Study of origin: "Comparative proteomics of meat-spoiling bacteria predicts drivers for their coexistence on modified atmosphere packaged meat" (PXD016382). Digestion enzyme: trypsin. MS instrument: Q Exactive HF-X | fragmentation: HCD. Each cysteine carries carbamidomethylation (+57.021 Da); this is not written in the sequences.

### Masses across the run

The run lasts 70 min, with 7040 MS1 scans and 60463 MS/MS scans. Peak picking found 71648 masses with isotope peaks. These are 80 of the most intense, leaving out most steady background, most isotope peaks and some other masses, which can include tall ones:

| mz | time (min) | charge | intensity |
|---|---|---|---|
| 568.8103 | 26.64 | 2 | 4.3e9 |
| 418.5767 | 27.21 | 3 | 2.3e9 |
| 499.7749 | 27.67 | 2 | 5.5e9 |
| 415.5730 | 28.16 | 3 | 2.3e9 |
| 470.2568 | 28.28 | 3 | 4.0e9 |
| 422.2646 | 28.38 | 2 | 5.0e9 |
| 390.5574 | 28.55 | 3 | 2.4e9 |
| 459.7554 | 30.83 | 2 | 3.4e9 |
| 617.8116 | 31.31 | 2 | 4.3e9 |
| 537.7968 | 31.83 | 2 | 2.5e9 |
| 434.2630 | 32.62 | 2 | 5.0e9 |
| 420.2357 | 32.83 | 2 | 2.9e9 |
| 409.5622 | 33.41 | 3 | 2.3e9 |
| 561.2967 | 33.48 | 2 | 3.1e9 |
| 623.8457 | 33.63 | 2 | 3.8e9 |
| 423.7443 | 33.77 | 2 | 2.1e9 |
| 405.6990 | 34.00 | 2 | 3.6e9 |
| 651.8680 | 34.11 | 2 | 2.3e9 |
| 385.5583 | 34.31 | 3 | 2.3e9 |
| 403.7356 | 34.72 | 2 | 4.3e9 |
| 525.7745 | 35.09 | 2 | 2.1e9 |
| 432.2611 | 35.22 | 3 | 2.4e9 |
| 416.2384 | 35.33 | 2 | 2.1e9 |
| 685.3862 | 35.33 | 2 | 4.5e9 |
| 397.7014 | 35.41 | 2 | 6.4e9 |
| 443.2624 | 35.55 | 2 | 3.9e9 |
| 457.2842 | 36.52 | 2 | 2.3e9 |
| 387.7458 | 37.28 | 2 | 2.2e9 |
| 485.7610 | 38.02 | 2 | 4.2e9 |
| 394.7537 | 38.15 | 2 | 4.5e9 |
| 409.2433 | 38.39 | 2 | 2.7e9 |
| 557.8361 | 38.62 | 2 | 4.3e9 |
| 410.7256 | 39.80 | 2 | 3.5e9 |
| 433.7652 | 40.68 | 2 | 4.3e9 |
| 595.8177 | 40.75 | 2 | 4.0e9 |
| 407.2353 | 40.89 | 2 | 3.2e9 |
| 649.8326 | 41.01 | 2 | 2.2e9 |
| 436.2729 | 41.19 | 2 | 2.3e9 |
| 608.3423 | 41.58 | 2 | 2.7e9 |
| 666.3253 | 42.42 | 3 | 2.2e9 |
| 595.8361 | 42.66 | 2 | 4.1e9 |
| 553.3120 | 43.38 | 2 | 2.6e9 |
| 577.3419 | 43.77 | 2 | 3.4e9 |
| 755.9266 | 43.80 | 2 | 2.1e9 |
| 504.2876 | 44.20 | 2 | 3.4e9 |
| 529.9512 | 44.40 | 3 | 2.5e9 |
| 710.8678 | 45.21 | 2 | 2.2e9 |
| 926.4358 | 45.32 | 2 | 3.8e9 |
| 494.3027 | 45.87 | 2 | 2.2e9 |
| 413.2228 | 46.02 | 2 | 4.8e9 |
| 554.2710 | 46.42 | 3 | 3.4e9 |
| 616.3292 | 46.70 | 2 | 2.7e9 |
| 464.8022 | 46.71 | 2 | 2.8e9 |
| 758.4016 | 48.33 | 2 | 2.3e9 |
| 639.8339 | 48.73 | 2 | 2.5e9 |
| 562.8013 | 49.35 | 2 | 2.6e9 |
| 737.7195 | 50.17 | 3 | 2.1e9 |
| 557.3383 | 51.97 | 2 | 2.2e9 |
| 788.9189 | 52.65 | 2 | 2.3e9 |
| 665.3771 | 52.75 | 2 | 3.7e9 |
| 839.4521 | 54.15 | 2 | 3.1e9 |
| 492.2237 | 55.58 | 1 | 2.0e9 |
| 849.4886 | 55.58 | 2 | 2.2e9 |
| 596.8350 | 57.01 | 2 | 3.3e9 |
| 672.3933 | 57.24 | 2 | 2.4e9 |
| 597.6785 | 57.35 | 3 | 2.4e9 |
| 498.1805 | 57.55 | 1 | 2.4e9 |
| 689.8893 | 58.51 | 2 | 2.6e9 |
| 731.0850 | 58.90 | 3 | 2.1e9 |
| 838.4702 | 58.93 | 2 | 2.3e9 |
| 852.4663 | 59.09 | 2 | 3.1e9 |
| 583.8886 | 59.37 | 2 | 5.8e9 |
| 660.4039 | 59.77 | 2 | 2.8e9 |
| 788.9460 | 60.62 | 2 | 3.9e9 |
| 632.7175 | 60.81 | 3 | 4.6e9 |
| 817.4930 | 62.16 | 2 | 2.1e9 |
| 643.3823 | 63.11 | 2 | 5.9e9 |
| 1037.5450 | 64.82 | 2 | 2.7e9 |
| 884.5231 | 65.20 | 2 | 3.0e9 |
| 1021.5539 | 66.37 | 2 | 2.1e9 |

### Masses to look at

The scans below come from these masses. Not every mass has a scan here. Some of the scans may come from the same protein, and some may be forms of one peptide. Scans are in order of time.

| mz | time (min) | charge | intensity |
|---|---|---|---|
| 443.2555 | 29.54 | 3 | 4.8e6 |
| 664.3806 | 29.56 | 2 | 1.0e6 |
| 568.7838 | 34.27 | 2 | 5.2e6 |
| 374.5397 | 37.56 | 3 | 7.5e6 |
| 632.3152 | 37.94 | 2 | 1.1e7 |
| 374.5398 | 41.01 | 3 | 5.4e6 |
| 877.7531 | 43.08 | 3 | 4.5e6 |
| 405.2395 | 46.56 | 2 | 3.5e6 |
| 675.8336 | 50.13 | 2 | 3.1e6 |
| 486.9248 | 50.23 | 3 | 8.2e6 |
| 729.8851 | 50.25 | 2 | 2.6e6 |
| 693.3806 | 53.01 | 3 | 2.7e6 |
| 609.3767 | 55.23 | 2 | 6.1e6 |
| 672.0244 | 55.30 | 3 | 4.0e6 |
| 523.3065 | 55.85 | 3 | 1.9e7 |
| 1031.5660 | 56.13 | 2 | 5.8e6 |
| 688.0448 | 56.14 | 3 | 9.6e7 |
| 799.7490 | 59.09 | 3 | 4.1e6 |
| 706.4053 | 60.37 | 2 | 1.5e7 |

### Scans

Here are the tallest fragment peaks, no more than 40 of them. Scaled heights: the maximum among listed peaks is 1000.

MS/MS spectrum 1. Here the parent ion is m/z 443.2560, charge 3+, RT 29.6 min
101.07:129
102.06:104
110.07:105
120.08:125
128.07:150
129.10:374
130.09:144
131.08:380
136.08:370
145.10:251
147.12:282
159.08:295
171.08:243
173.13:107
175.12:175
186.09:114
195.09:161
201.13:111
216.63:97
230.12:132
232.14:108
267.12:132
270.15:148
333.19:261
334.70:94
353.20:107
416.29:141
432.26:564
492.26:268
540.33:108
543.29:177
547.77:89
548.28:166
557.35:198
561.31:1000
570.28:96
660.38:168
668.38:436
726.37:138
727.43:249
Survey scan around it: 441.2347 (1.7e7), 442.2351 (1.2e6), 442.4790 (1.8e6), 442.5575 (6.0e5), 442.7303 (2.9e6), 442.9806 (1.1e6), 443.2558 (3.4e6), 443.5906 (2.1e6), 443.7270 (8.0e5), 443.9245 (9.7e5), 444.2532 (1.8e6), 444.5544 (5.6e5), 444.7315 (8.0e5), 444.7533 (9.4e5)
Fragment annotation: 175.12 [y1] | 232.14 [y2] | 333.19 [y3] | 432.26 [y4] | 561.31 [y5] | 660.38 [y6] | 668.38 [b6] | 334.70 [b6(2+)] | 543.29 [y5-18] | 101.07 [Q immonium] | 102.06 [E immonium]
Rank 1: KPLSNQVEVTGR
Probability correct: 99%
Other candidates: n/a
Source protein: N-acetyltransferase domain-containing protein (BTBSAS_20130, A0A2X0R2E7)

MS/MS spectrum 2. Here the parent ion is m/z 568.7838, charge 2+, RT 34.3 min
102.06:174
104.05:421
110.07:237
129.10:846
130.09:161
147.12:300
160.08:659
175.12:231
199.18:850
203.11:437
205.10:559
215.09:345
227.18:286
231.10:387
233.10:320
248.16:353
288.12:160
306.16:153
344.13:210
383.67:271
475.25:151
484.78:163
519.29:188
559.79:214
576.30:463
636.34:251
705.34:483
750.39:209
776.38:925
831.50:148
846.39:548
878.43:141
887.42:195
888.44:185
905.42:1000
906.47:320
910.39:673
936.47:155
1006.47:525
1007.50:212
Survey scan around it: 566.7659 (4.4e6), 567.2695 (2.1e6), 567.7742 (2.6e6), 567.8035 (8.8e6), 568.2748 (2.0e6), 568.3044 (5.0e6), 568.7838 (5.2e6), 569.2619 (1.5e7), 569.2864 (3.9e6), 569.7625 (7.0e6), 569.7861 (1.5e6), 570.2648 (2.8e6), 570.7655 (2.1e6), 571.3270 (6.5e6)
Fragment annotation: 175.12 [y1] | 383.67 [y6(2+)] | 910.39 [y8] | 227.18 [b2] | 199.18 [a2] | 104.05 [M immonium]
Rank 1: IISGPEM(+15.99)MSR
Probability correct: 45%
Other candidates: IISGPEMM(+15.99)SR (45%)
Positional isomers that this scan does not fully resolve.
Source protein: Ribonuclease J (rnjB, A0A1D2KR52)

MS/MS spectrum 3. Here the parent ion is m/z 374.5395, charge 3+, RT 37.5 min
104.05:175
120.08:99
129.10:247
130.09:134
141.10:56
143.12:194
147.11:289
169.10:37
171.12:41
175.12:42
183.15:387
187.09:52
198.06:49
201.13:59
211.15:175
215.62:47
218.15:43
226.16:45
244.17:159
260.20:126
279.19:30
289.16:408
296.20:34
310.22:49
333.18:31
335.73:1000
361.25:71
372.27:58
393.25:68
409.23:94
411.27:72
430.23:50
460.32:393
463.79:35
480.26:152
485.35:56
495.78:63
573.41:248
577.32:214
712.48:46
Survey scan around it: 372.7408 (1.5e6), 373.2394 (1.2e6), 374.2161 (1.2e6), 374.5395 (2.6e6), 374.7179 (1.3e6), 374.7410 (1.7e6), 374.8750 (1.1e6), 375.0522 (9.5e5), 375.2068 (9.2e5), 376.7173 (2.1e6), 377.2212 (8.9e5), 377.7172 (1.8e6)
Fragment annotation: 147.11 [y1] | 244.17 [y2] | 372.27 [y3] | 485.35 [y4] | 712.48 [y6] | 495.78 [y8(2+)] | 129.10 [y1-18] | 130.09 [y1-17] | 226.16 [y2-18] | 463.79 [y8-64(2+)] | 104.05 [M immonium]
Rank 1: MMM(+15.99)NLLKPK
Probability correct: 85%
Other candidates: MM(+15.99)MNLLKPK (10%)
Positional isomers that this scan does not fully resolve.
Source protein: Ribonuclease J (rnjB, A0A1D2KR52)

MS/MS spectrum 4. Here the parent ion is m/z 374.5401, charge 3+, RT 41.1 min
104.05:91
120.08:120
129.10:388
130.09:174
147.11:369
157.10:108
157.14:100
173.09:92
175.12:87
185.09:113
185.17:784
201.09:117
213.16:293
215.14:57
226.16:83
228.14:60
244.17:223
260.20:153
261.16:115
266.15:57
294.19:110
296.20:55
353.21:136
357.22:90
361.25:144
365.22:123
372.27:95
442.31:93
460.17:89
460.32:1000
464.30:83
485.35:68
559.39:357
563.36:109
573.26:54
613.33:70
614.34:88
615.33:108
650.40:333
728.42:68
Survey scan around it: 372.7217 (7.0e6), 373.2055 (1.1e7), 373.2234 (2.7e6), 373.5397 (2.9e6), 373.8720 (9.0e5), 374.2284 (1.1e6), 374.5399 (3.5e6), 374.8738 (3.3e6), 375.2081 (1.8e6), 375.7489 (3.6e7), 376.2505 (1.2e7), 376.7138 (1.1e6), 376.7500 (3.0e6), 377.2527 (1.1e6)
Same precursor as scan 3, but 4 min later. The peaks in common include scan 3's y1, y2, y3 and y4.
Fragment annotation: 147.11 [y1] | 244.17 [y2] | 372.27 [y3] | 485.35 [y4] | 130.09 [y1-17] | 104.05 [M immonium]
Rank 1: MMM(+15.99)NLLKPK
Probability correct: 60%
Other candidates: MM(+15.99)MNLLKPK (15%); M(+15.99)MMNLLKPK (15%)
Positional isomers that this scan does not fully resolve.
Source protein: Ribonuclease J (rnjB, A0A1D2KR52)

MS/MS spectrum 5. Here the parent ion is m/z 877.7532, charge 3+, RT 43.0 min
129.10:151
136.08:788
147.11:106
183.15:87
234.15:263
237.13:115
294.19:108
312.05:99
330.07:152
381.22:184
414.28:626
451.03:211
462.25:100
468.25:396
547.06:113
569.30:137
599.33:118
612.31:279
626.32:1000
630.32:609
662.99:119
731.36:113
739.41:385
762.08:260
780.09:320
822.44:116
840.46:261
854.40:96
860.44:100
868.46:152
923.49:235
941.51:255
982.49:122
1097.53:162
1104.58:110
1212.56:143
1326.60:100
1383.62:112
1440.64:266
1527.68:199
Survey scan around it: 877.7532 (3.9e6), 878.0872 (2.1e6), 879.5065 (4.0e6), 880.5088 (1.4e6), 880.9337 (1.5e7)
Fragment annotation: 147.11 [y1] | 234.15 [y2] | 381.22 [y3] | 468.25 [y4] | 569.30 [y5] | 626.32 [y6] | 739.41 [y7] | 868.46 [y8] | 982.49 [y9] | 1097.53 [y10] | 1212.56 [y11] | 1326.60 [y12] | 1383.62 [y13] | 1440.64 [y14] | 1527.68 [y15] | 630.32 [b6] | 840.46 [b8] | 941.51 [b9] | 1104.58 [b10] | 129.10 [y1-18] | 612.31 [b6-18] | 822.44 [b8-18] | 923.49 [b9-18] | 462.25 [b9-18(2+)] | 136.08 [Y immonium]
Rank 1: EASKDVPITYSGGNDDNEIGTSFSK
Probability correct: 99%
Other candidates: n/a
Source protein: phosphoenolpyruvate--glycerone phosphotransferase (dhaM, A0A1D2K391)

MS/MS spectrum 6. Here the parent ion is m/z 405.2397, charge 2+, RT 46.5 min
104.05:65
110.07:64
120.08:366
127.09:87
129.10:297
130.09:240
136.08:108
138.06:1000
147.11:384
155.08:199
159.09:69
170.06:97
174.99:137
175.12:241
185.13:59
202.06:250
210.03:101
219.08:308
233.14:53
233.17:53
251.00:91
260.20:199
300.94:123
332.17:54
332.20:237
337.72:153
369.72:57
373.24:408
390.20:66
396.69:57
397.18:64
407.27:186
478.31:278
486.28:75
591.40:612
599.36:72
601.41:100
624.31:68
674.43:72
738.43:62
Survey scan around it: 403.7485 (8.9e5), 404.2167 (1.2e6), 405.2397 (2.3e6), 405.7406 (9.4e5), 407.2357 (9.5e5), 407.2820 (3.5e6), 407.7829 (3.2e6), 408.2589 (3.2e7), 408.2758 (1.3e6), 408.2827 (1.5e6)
Fragment annotation: 147.11 [y1] | 260.20 [y2] | 407.27 [y3] | 478.31 [y4] | 591.40 [y5] | 738.43 [y6] | 369.72 [y6(2+)] | 219.08 [b2] | 332.17 [b3] | 129.10 [y1-18] | 130.09 [y1-17] | 674.43 [y6-64] | 337.72 [y6-64(2+)] | 155.08 [b2-64] | 486.28 [b5-64] | 599.36 [b6-64] | 373.24 [precursor-64(2+)] | 332.20 [internal-LAF] | 104.05 [M immonium] | 120.08 [F immonium]
Rank 1: AM(+15.99)LAFLK
Probability correct: 99%
Other candidates: n/a
Source protein: Mevalonate kinase (mvk, A0A1D2LEX1)

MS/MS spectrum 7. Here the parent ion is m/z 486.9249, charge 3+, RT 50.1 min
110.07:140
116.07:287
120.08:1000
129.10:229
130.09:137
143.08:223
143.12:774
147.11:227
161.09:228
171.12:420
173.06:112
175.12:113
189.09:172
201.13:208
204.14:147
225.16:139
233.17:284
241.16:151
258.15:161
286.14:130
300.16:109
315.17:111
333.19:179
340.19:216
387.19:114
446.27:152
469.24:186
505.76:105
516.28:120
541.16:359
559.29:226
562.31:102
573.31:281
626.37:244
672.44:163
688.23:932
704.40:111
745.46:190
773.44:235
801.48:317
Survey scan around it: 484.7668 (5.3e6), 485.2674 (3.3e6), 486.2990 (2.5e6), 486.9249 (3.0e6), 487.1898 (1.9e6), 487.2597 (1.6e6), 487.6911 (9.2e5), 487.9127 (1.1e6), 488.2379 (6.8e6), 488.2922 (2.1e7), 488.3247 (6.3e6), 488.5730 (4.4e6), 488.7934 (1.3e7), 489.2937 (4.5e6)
Fragment annotation: 147.11 [y1] | 333.19 [y2] | 559.29 [y4] | 505.76 [y8(2+)] | 562.31 [y9(2+)] | 189.09 [b2] | 129.10 [y1-18] | 130.09 [y1-17] | 161.09 [a2] | 315.17 [internal-LNS] | 110.07 [H immonium] | 120.08 [F immonium]
Rank 1: STFLNSLHPEWK
Probability correct: 99%
Other candidates: n/a
Source protein: Small ribosomal subunit biogenesis GTPase RsgA (rsgA, A0A1D2LHF2)
Likely co-fragmented peptide: AVELLLEGK, charge 2, m/z 486.30; its peaks: 171.12 [b2] | 204.14 [y2] | 300.16 [b3] | 446.27 [y4] | 672.44 [y6] | 801.48 [y7]

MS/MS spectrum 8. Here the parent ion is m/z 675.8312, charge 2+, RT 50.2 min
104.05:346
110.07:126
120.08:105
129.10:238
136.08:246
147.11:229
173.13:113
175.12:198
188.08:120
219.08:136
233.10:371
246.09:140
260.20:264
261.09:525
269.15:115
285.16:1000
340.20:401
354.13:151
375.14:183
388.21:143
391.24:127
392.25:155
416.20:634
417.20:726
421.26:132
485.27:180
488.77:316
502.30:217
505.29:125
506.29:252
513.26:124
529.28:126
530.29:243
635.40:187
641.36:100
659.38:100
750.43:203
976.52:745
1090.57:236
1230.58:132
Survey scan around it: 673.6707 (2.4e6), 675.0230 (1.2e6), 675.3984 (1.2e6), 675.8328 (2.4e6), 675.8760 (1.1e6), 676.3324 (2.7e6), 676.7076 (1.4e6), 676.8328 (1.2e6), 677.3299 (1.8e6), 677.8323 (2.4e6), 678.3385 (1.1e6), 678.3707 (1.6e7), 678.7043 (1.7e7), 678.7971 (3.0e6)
Fragment annotation: 175.12 [y1] | 421.26 [y3] | 635.40 [y5] | 750.43 [y6] | 976.52 [y8] | 488.77 [y8(2+)] | 1090.57 [y9] | 261.09 [b2] | 375.14 [b3] | 233.10 [a2] | 104.05 [M immonium] | 120.08 [F immonium]
Rank 1: MENPEDTLFVR
Probability correct: 99%
Other candidates: n/a
Source protein: N-acetyltransferase domain-containing protein (BTBSAS_20130, A0A2X0R2E7)

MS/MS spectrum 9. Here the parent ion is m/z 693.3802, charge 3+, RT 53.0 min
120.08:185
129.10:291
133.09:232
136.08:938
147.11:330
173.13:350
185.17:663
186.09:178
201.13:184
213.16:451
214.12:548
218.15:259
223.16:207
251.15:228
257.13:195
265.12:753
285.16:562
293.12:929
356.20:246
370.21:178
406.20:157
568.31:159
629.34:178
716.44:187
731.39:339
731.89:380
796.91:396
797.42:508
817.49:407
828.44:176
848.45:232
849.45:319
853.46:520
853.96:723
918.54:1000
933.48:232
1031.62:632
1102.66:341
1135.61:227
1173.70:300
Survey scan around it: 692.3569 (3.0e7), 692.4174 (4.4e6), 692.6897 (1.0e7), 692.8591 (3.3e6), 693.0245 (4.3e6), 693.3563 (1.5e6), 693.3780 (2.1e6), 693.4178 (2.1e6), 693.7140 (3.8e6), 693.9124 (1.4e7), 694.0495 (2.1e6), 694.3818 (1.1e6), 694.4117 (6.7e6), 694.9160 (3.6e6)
Fragment annotation: -
Rank 1: unknown

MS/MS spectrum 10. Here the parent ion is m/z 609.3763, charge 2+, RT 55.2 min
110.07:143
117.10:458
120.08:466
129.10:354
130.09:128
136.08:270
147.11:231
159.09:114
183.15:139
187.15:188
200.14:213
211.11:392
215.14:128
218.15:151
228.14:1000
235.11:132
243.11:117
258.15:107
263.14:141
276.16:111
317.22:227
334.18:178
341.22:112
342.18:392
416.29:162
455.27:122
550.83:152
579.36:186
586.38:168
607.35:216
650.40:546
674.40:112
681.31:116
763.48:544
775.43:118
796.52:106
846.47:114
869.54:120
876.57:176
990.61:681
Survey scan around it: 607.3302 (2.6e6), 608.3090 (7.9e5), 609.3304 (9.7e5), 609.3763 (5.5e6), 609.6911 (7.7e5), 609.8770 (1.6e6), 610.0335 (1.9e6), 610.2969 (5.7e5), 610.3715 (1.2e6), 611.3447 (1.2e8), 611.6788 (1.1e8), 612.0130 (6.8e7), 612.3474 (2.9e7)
Fragment annotation: -
Rank 1: no confident match

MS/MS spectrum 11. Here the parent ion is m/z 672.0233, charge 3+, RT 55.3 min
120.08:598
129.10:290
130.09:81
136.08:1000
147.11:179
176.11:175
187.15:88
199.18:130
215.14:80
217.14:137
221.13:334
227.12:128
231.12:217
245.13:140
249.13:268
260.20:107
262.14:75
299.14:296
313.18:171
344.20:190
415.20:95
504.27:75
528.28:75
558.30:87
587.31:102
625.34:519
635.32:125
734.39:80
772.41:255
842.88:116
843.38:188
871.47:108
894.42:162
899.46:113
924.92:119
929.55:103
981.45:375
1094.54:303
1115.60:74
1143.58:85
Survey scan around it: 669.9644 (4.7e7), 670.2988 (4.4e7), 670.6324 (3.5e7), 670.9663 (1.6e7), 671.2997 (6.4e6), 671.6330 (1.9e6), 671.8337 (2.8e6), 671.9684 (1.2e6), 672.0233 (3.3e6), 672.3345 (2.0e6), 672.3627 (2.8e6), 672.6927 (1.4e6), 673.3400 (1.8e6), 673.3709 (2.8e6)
Fragment annotation: 227.12 [y2] | 415.20 [y4] | 528.28 [y5] | 625.34 [y6] | 313.18 [y6(2+)] | 772.41 [y7] | 871.47 [y8] | 1115.60 [y10] | 558.30 [y10(2+)] | 587.31 [b5] | 899.46 [b8] | 1143.58 [b10] | 344.20 [internal-PFV] | 120.08 [F immonium]
Rank 1: SKIEEPNTPFVFPLTSHA
Probability correct: 90%
Other candidates: n/a
Source protein: N-acetyltransferase domain-containing protein (BTBSAS_20130, A0A2X0R2E7)
Likely co-fragmented peptide: FTLSCVMEIDK, charge 2, m/z 671.83; its peaks: 147.11 [y1] | 249.13 [b2] | 262.14 [y2] | 504.27 [y4] | 635.32 [y5] | 734.39 [y6] | 894.42 [y7] | 981.45 [y8] | 1094.54 [y9]

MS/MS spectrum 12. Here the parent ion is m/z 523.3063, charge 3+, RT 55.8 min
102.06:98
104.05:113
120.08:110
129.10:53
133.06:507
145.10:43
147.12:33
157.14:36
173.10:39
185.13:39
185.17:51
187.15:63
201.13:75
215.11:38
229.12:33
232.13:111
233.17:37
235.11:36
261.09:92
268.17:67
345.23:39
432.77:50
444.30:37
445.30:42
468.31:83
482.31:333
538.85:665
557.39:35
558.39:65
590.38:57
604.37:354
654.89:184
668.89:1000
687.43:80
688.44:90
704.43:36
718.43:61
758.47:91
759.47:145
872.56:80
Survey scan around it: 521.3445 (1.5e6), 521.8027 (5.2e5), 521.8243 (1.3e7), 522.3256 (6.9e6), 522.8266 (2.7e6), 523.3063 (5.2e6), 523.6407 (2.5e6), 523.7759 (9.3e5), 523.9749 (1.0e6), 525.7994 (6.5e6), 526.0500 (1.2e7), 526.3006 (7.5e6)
Fragment annotation: 133.06 [y1] | 232.13 [y2] | 432.77 [b7(2+)] | 482.31 [b8(2+)] | 538.85 [b9(2+)] | 604.37 [b10(2+)] | 668.89 [b11(2+)] | 718.43 [b12(2+)] | 215.11 [y2-17] | 201.13 [internal-EV-28] | 229.12 [internal-EV] | 261.09 [internal-ME] | 102.06 [E immonium] | 104.05 [M immonium]
Rank 1: RRPMILPVIMEVN
Probability correct: 99%
Other candidates: n/a
Source protein: Ribonuclease J (rnjB, A0A1D2KR52)

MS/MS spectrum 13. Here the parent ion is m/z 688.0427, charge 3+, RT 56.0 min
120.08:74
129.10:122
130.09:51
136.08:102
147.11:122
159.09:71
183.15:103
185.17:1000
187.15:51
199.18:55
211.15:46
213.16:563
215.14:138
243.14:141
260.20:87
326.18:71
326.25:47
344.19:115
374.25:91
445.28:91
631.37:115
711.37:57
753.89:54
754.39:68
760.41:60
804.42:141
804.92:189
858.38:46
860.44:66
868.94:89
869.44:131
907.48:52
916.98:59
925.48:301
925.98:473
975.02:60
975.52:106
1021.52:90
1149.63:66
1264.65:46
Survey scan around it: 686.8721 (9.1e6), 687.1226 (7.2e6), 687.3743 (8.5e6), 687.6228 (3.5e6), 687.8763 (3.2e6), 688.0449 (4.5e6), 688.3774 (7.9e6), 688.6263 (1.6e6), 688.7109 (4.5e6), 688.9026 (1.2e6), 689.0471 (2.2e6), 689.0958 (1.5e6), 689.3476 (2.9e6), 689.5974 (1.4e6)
Fragment annotation: 147.11 [y1] | 260.20 [y2] | 374.25 [y3] | 445.28 [y4] | 631.37 [y5] | 760.41 [y6] | 907.48 [y7] | 1021.52 [y8] | 1149.63 [y9] | 1264.65 [y10] | 753.89 [y12(2+)] | 804.42 [y13(2+)] | 868.94 [y14(2+)] | 925.48 [y15(2+)] | 975.02 [y16(2+)] | 213.16 [b2] | 326.25 [b3] | 129.10 [y1-18] | 130.09 [y1-17] | 916.98 [y15-17(2+)] | 185.17 [a2] | 187.15 [internal-TL-28] | 215.14 [internal-TL] | 243.14 [internal-LE] | 326.18 [internal-LET-18] | 344.19 [internal-LET] | 120.08 [F immonium] | 159.09 [W immonium] | 754.39 [y12(2+)+i] | 804.92 [y13(2+)+i] | 869.44 [y14(2+)+i] | 925.98 [y15(2+)+i] | 975.52 [y16(2+)+i]
Rank 1: IVLETLEDKNFEWANLK
Probability correct: 99%
Other candidates: n/a
Source protein: Ribonuclease J (rnjB, A0A1D2KR52)

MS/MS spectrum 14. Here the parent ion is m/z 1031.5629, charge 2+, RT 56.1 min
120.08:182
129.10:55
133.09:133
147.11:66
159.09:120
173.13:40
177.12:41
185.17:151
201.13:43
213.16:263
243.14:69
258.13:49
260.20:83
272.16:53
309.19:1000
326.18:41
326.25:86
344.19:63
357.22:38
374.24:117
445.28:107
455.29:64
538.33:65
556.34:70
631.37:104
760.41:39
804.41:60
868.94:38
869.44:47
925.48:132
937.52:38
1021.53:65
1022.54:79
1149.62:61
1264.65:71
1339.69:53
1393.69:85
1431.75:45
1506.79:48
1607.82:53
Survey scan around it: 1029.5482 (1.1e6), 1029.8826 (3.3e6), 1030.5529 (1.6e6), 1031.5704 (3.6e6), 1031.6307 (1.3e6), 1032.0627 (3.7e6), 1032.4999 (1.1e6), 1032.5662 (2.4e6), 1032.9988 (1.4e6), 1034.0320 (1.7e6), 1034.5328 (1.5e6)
Same neutral mass as scan 13, in a different charge state and at about the same time. The peaks in common include scan 13's y5, y6, y8, y9, y10, y13(2+), y14(2+) and y15(2+).
Fragment annotation: 147.11 [y1] | 260.20 [y2] | 374.24 [y3] | 445.28 [y4] | 631.37 [y5] | 760.41 [y6] | 1021.53 [y8] | 1149.62 [y9] | 1264.65 [y10] | 1393.69 [y11] | 1506.79 [y12] | 1607.82 [y13] | 804.41 [y13(2+)] | 868.94 [y14(2+)] | 925.48 [y15(2+)] | 213.16 [b2] | 326.25 [b3] | 455.29 [b4] | 556.34 [b5] | 1431.75 [b12] | 129.10 [y1-18] | 357.22 [y3-17] | 538.33 [b5-18] | 185.17 [a2] | 243.14 [internal-LE] | 258.13 [internal-WA] | 326.18 [internal-LET-18] | 344.19 [internal-LET] | 120.08 [F immonium] | 159.09 [W immonium] | 869.44 [y14(2+)+i]
Rank 1: IVLETLEDKNFEWANLK
Probability correct: 99%
Other candidates: n/a
Source protein: Ribonuclease J (rnjB, A0A1D2KR52)

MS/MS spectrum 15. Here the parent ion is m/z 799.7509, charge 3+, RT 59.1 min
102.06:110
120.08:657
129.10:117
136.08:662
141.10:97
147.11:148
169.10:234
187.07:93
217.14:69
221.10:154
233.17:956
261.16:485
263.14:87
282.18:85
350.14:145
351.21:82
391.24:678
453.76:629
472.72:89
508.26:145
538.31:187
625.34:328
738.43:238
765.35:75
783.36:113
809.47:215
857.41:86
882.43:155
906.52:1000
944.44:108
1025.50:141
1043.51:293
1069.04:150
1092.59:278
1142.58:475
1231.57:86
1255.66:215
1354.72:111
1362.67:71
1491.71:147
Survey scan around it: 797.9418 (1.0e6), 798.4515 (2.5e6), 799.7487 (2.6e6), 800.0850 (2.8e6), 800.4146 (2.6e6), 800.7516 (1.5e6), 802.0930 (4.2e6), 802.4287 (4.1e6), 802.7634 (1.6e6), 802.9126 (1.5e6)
Fragment annotation: 147.11 [y1] | 391.24 [y3] | 538.31 [y4] | 625.34 [y5] | 738.43 [y6] | 809.47 [y7] | 906.52 [y8] | 453.76 [y8(2+)] | 1092.59 [y10] | 1255.66 [y11] | 1354.72 [y12] | 1069.04 [y19(2+)] | 261.16 [b2] | 857.41 [b7] | 944.44 [b8] | 472.72 [b8(2+)] | 1043.51 [b9] | 1142.58 [b10] | 1362.67 [b12] | 1491.71 [b13] | 129.10 [y1-18] | 1025.50 [b9-18] | 233.17 [a2] | 141.10 [internal-PA-28] | 169.10 [internal-PA] | 187.07 [internal-GE] | 221.10 [internal-YG] | 263.14 [internal-VY] | 282.18 [internal-PAI] | 350.14 [internal-YGE] | 102.06 [E immonium] | 120.08 [F immonium] | 136.08 [Y immonium]
Rank 1: FILCGEHSVVYGEPAISFPFK
Probability correct: 99%
Other candidates: n/a
Source protein: Mevalonate kinase (mvk, A0A1D2LEX1)

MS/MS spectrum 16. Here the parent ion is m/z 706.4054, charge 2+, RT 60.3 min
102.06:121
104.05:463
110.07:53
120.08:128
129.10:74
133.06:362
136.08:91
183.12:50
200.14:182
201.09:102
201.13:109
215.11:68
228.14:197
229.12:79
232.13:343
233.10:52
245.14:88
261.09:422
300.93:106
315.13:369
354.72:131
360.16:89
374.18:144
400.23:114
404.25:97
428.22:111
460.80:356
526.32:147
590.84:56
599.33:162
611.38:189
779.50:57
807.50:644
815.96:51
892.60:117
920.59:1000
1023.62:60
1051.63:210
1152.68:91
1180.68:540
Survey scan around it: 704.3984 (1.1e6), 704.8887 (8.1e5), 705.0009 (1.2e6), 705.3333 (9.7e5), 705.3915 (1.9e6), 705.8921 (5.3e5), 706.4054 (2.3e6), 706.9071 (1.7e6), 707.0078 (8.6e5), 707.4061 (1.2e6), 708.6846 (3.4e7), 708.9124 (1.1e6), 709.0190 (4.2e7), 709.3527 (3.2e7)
Relative to scan 12, this peptide measures about 156.10 Da lighter. Shared peaks include scan 12's y1 and y2. Shifted by that mass, divided by the ion's charge: scan 12's b7(2+) to 354.72 (b6(2+) here), b8(2+) to 404.25 (b7(2+) here), b9(2+) to 460.80 (b8(2+) here), b10(2+) to 526.32 (b9(2+) here), b11(2+) to 590.84 (b10(2+) here).
Fragment annotation: 133.06 [y1] | 232.13 [y2] | 611.38 [b5] | 354.72 [b6(2+)] | 807.50 [b7] | 404.25 [b7(2+)] | 920.59 [b8] | 460.80 [b8(2+)] | 1051.63 [b9] | 526.32 [b9(2+)] | 1180.68 [b10] | 590.84 [b10(2+)] | 215.11 [y2-17] | 779.50 [a7] | 892.60 [a8] | 1152.68 [a10] | 201.13 [internal-EV-28] | 229.12 [internal-EV] | 233.10 [internal-ME-28] | 245.14 [internal-MI] | 261.09 [internal-ME] | 360.16 [internal-MEV] | 374.18 [internal-IME] | 102.06 [E immonium] | 104.05 [M immonium]
Rank 1: RPMILPVIMEVN
Probability correct: 99%
Other candidates: n/a
Source protein: Ribonuclease J (rnjB, A0A1D2KR52)

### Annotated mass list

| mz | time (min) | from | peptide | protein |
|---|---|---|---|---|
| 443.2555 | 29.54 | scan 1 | KPLSNQVEVTGR | N-acetyltransferase domain-containing protein (A0A2X0R2E7) |
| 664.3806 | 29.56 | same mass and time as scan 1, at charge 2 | KPLSNQVEVTGR | N-acetyltransferase domain-containing protein (A0A2X0R2E7) |
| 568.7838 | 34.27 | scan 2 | IISGPEM(+15.99)MSR (site uncertain) | rnjB |
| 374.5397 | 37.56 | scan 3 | MMM(+15.99)NLLKPK (site uncertain) | rnjB |
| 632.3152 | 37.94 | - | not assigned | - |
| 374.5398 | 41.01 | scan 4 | MMM(+15.99)NLLKPK (site uncertain) | rnjB |
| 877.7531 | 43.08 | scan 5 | EASKDVPITYSGGNDDNEIGTSFSK | dhaM |
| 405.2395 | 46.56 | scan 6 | AM(+15.99)LAFLK | mvk |
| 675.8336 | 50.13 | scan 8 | MENPEDTLFVR | N-acetyltransferase domain-containing protein (A0A2X0R2E7) |
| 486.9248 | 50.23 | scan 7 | STFLNSLHPEWK | rsgA |
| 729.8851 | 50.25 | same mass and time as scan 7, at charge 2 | STFLNSLHPEWK | rsgA |
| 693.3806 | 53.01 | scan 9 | not assigned | - |
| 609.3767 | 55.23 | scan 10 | not assigned | - |
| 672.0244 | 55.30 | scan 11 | SKIEEPNTPFVFPLTSHA | N-acetyltransferase domain-containing protein (A0A2X0R2E7) |
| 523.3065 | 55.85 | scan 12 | RRPMILPVIMEVN | rnjB |
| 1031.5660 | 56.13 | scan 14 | IVLETLEDKNFEWANLK | rnjB |
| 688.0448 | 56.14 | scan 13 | IVLETLEDKNFEWANLK | rnjB |
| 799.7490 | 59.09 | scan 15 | FILCGEHSVVYGEPAISFPFK | mvk |
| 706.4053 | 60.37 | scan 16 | RPMILPVIMEVN | rnjB |

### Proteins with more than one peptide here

- Scans 1, 8 and 11: 3 peptides of N-acetyltransferase domain-containing protein (BTBSAS_20130, A0A2X0R2E7). These scans cover residues 174-185 and 265-293 of its 293 residues.
- Scans 2, 3, 4, 12, 13, 14 and 16: 5 peptides of Ribonuclease J (rnjB, A0A1D2KR52). These scans cover residues 378-386, 482-491, 513-529 and 546-558 of its 558 residues.
- Scans 6 and 15: 2 peptides of Mevalonate kinase (mvk, A0A1D2LEX1). These scans cover residues 11-31 and 112-118 of its 309 residues.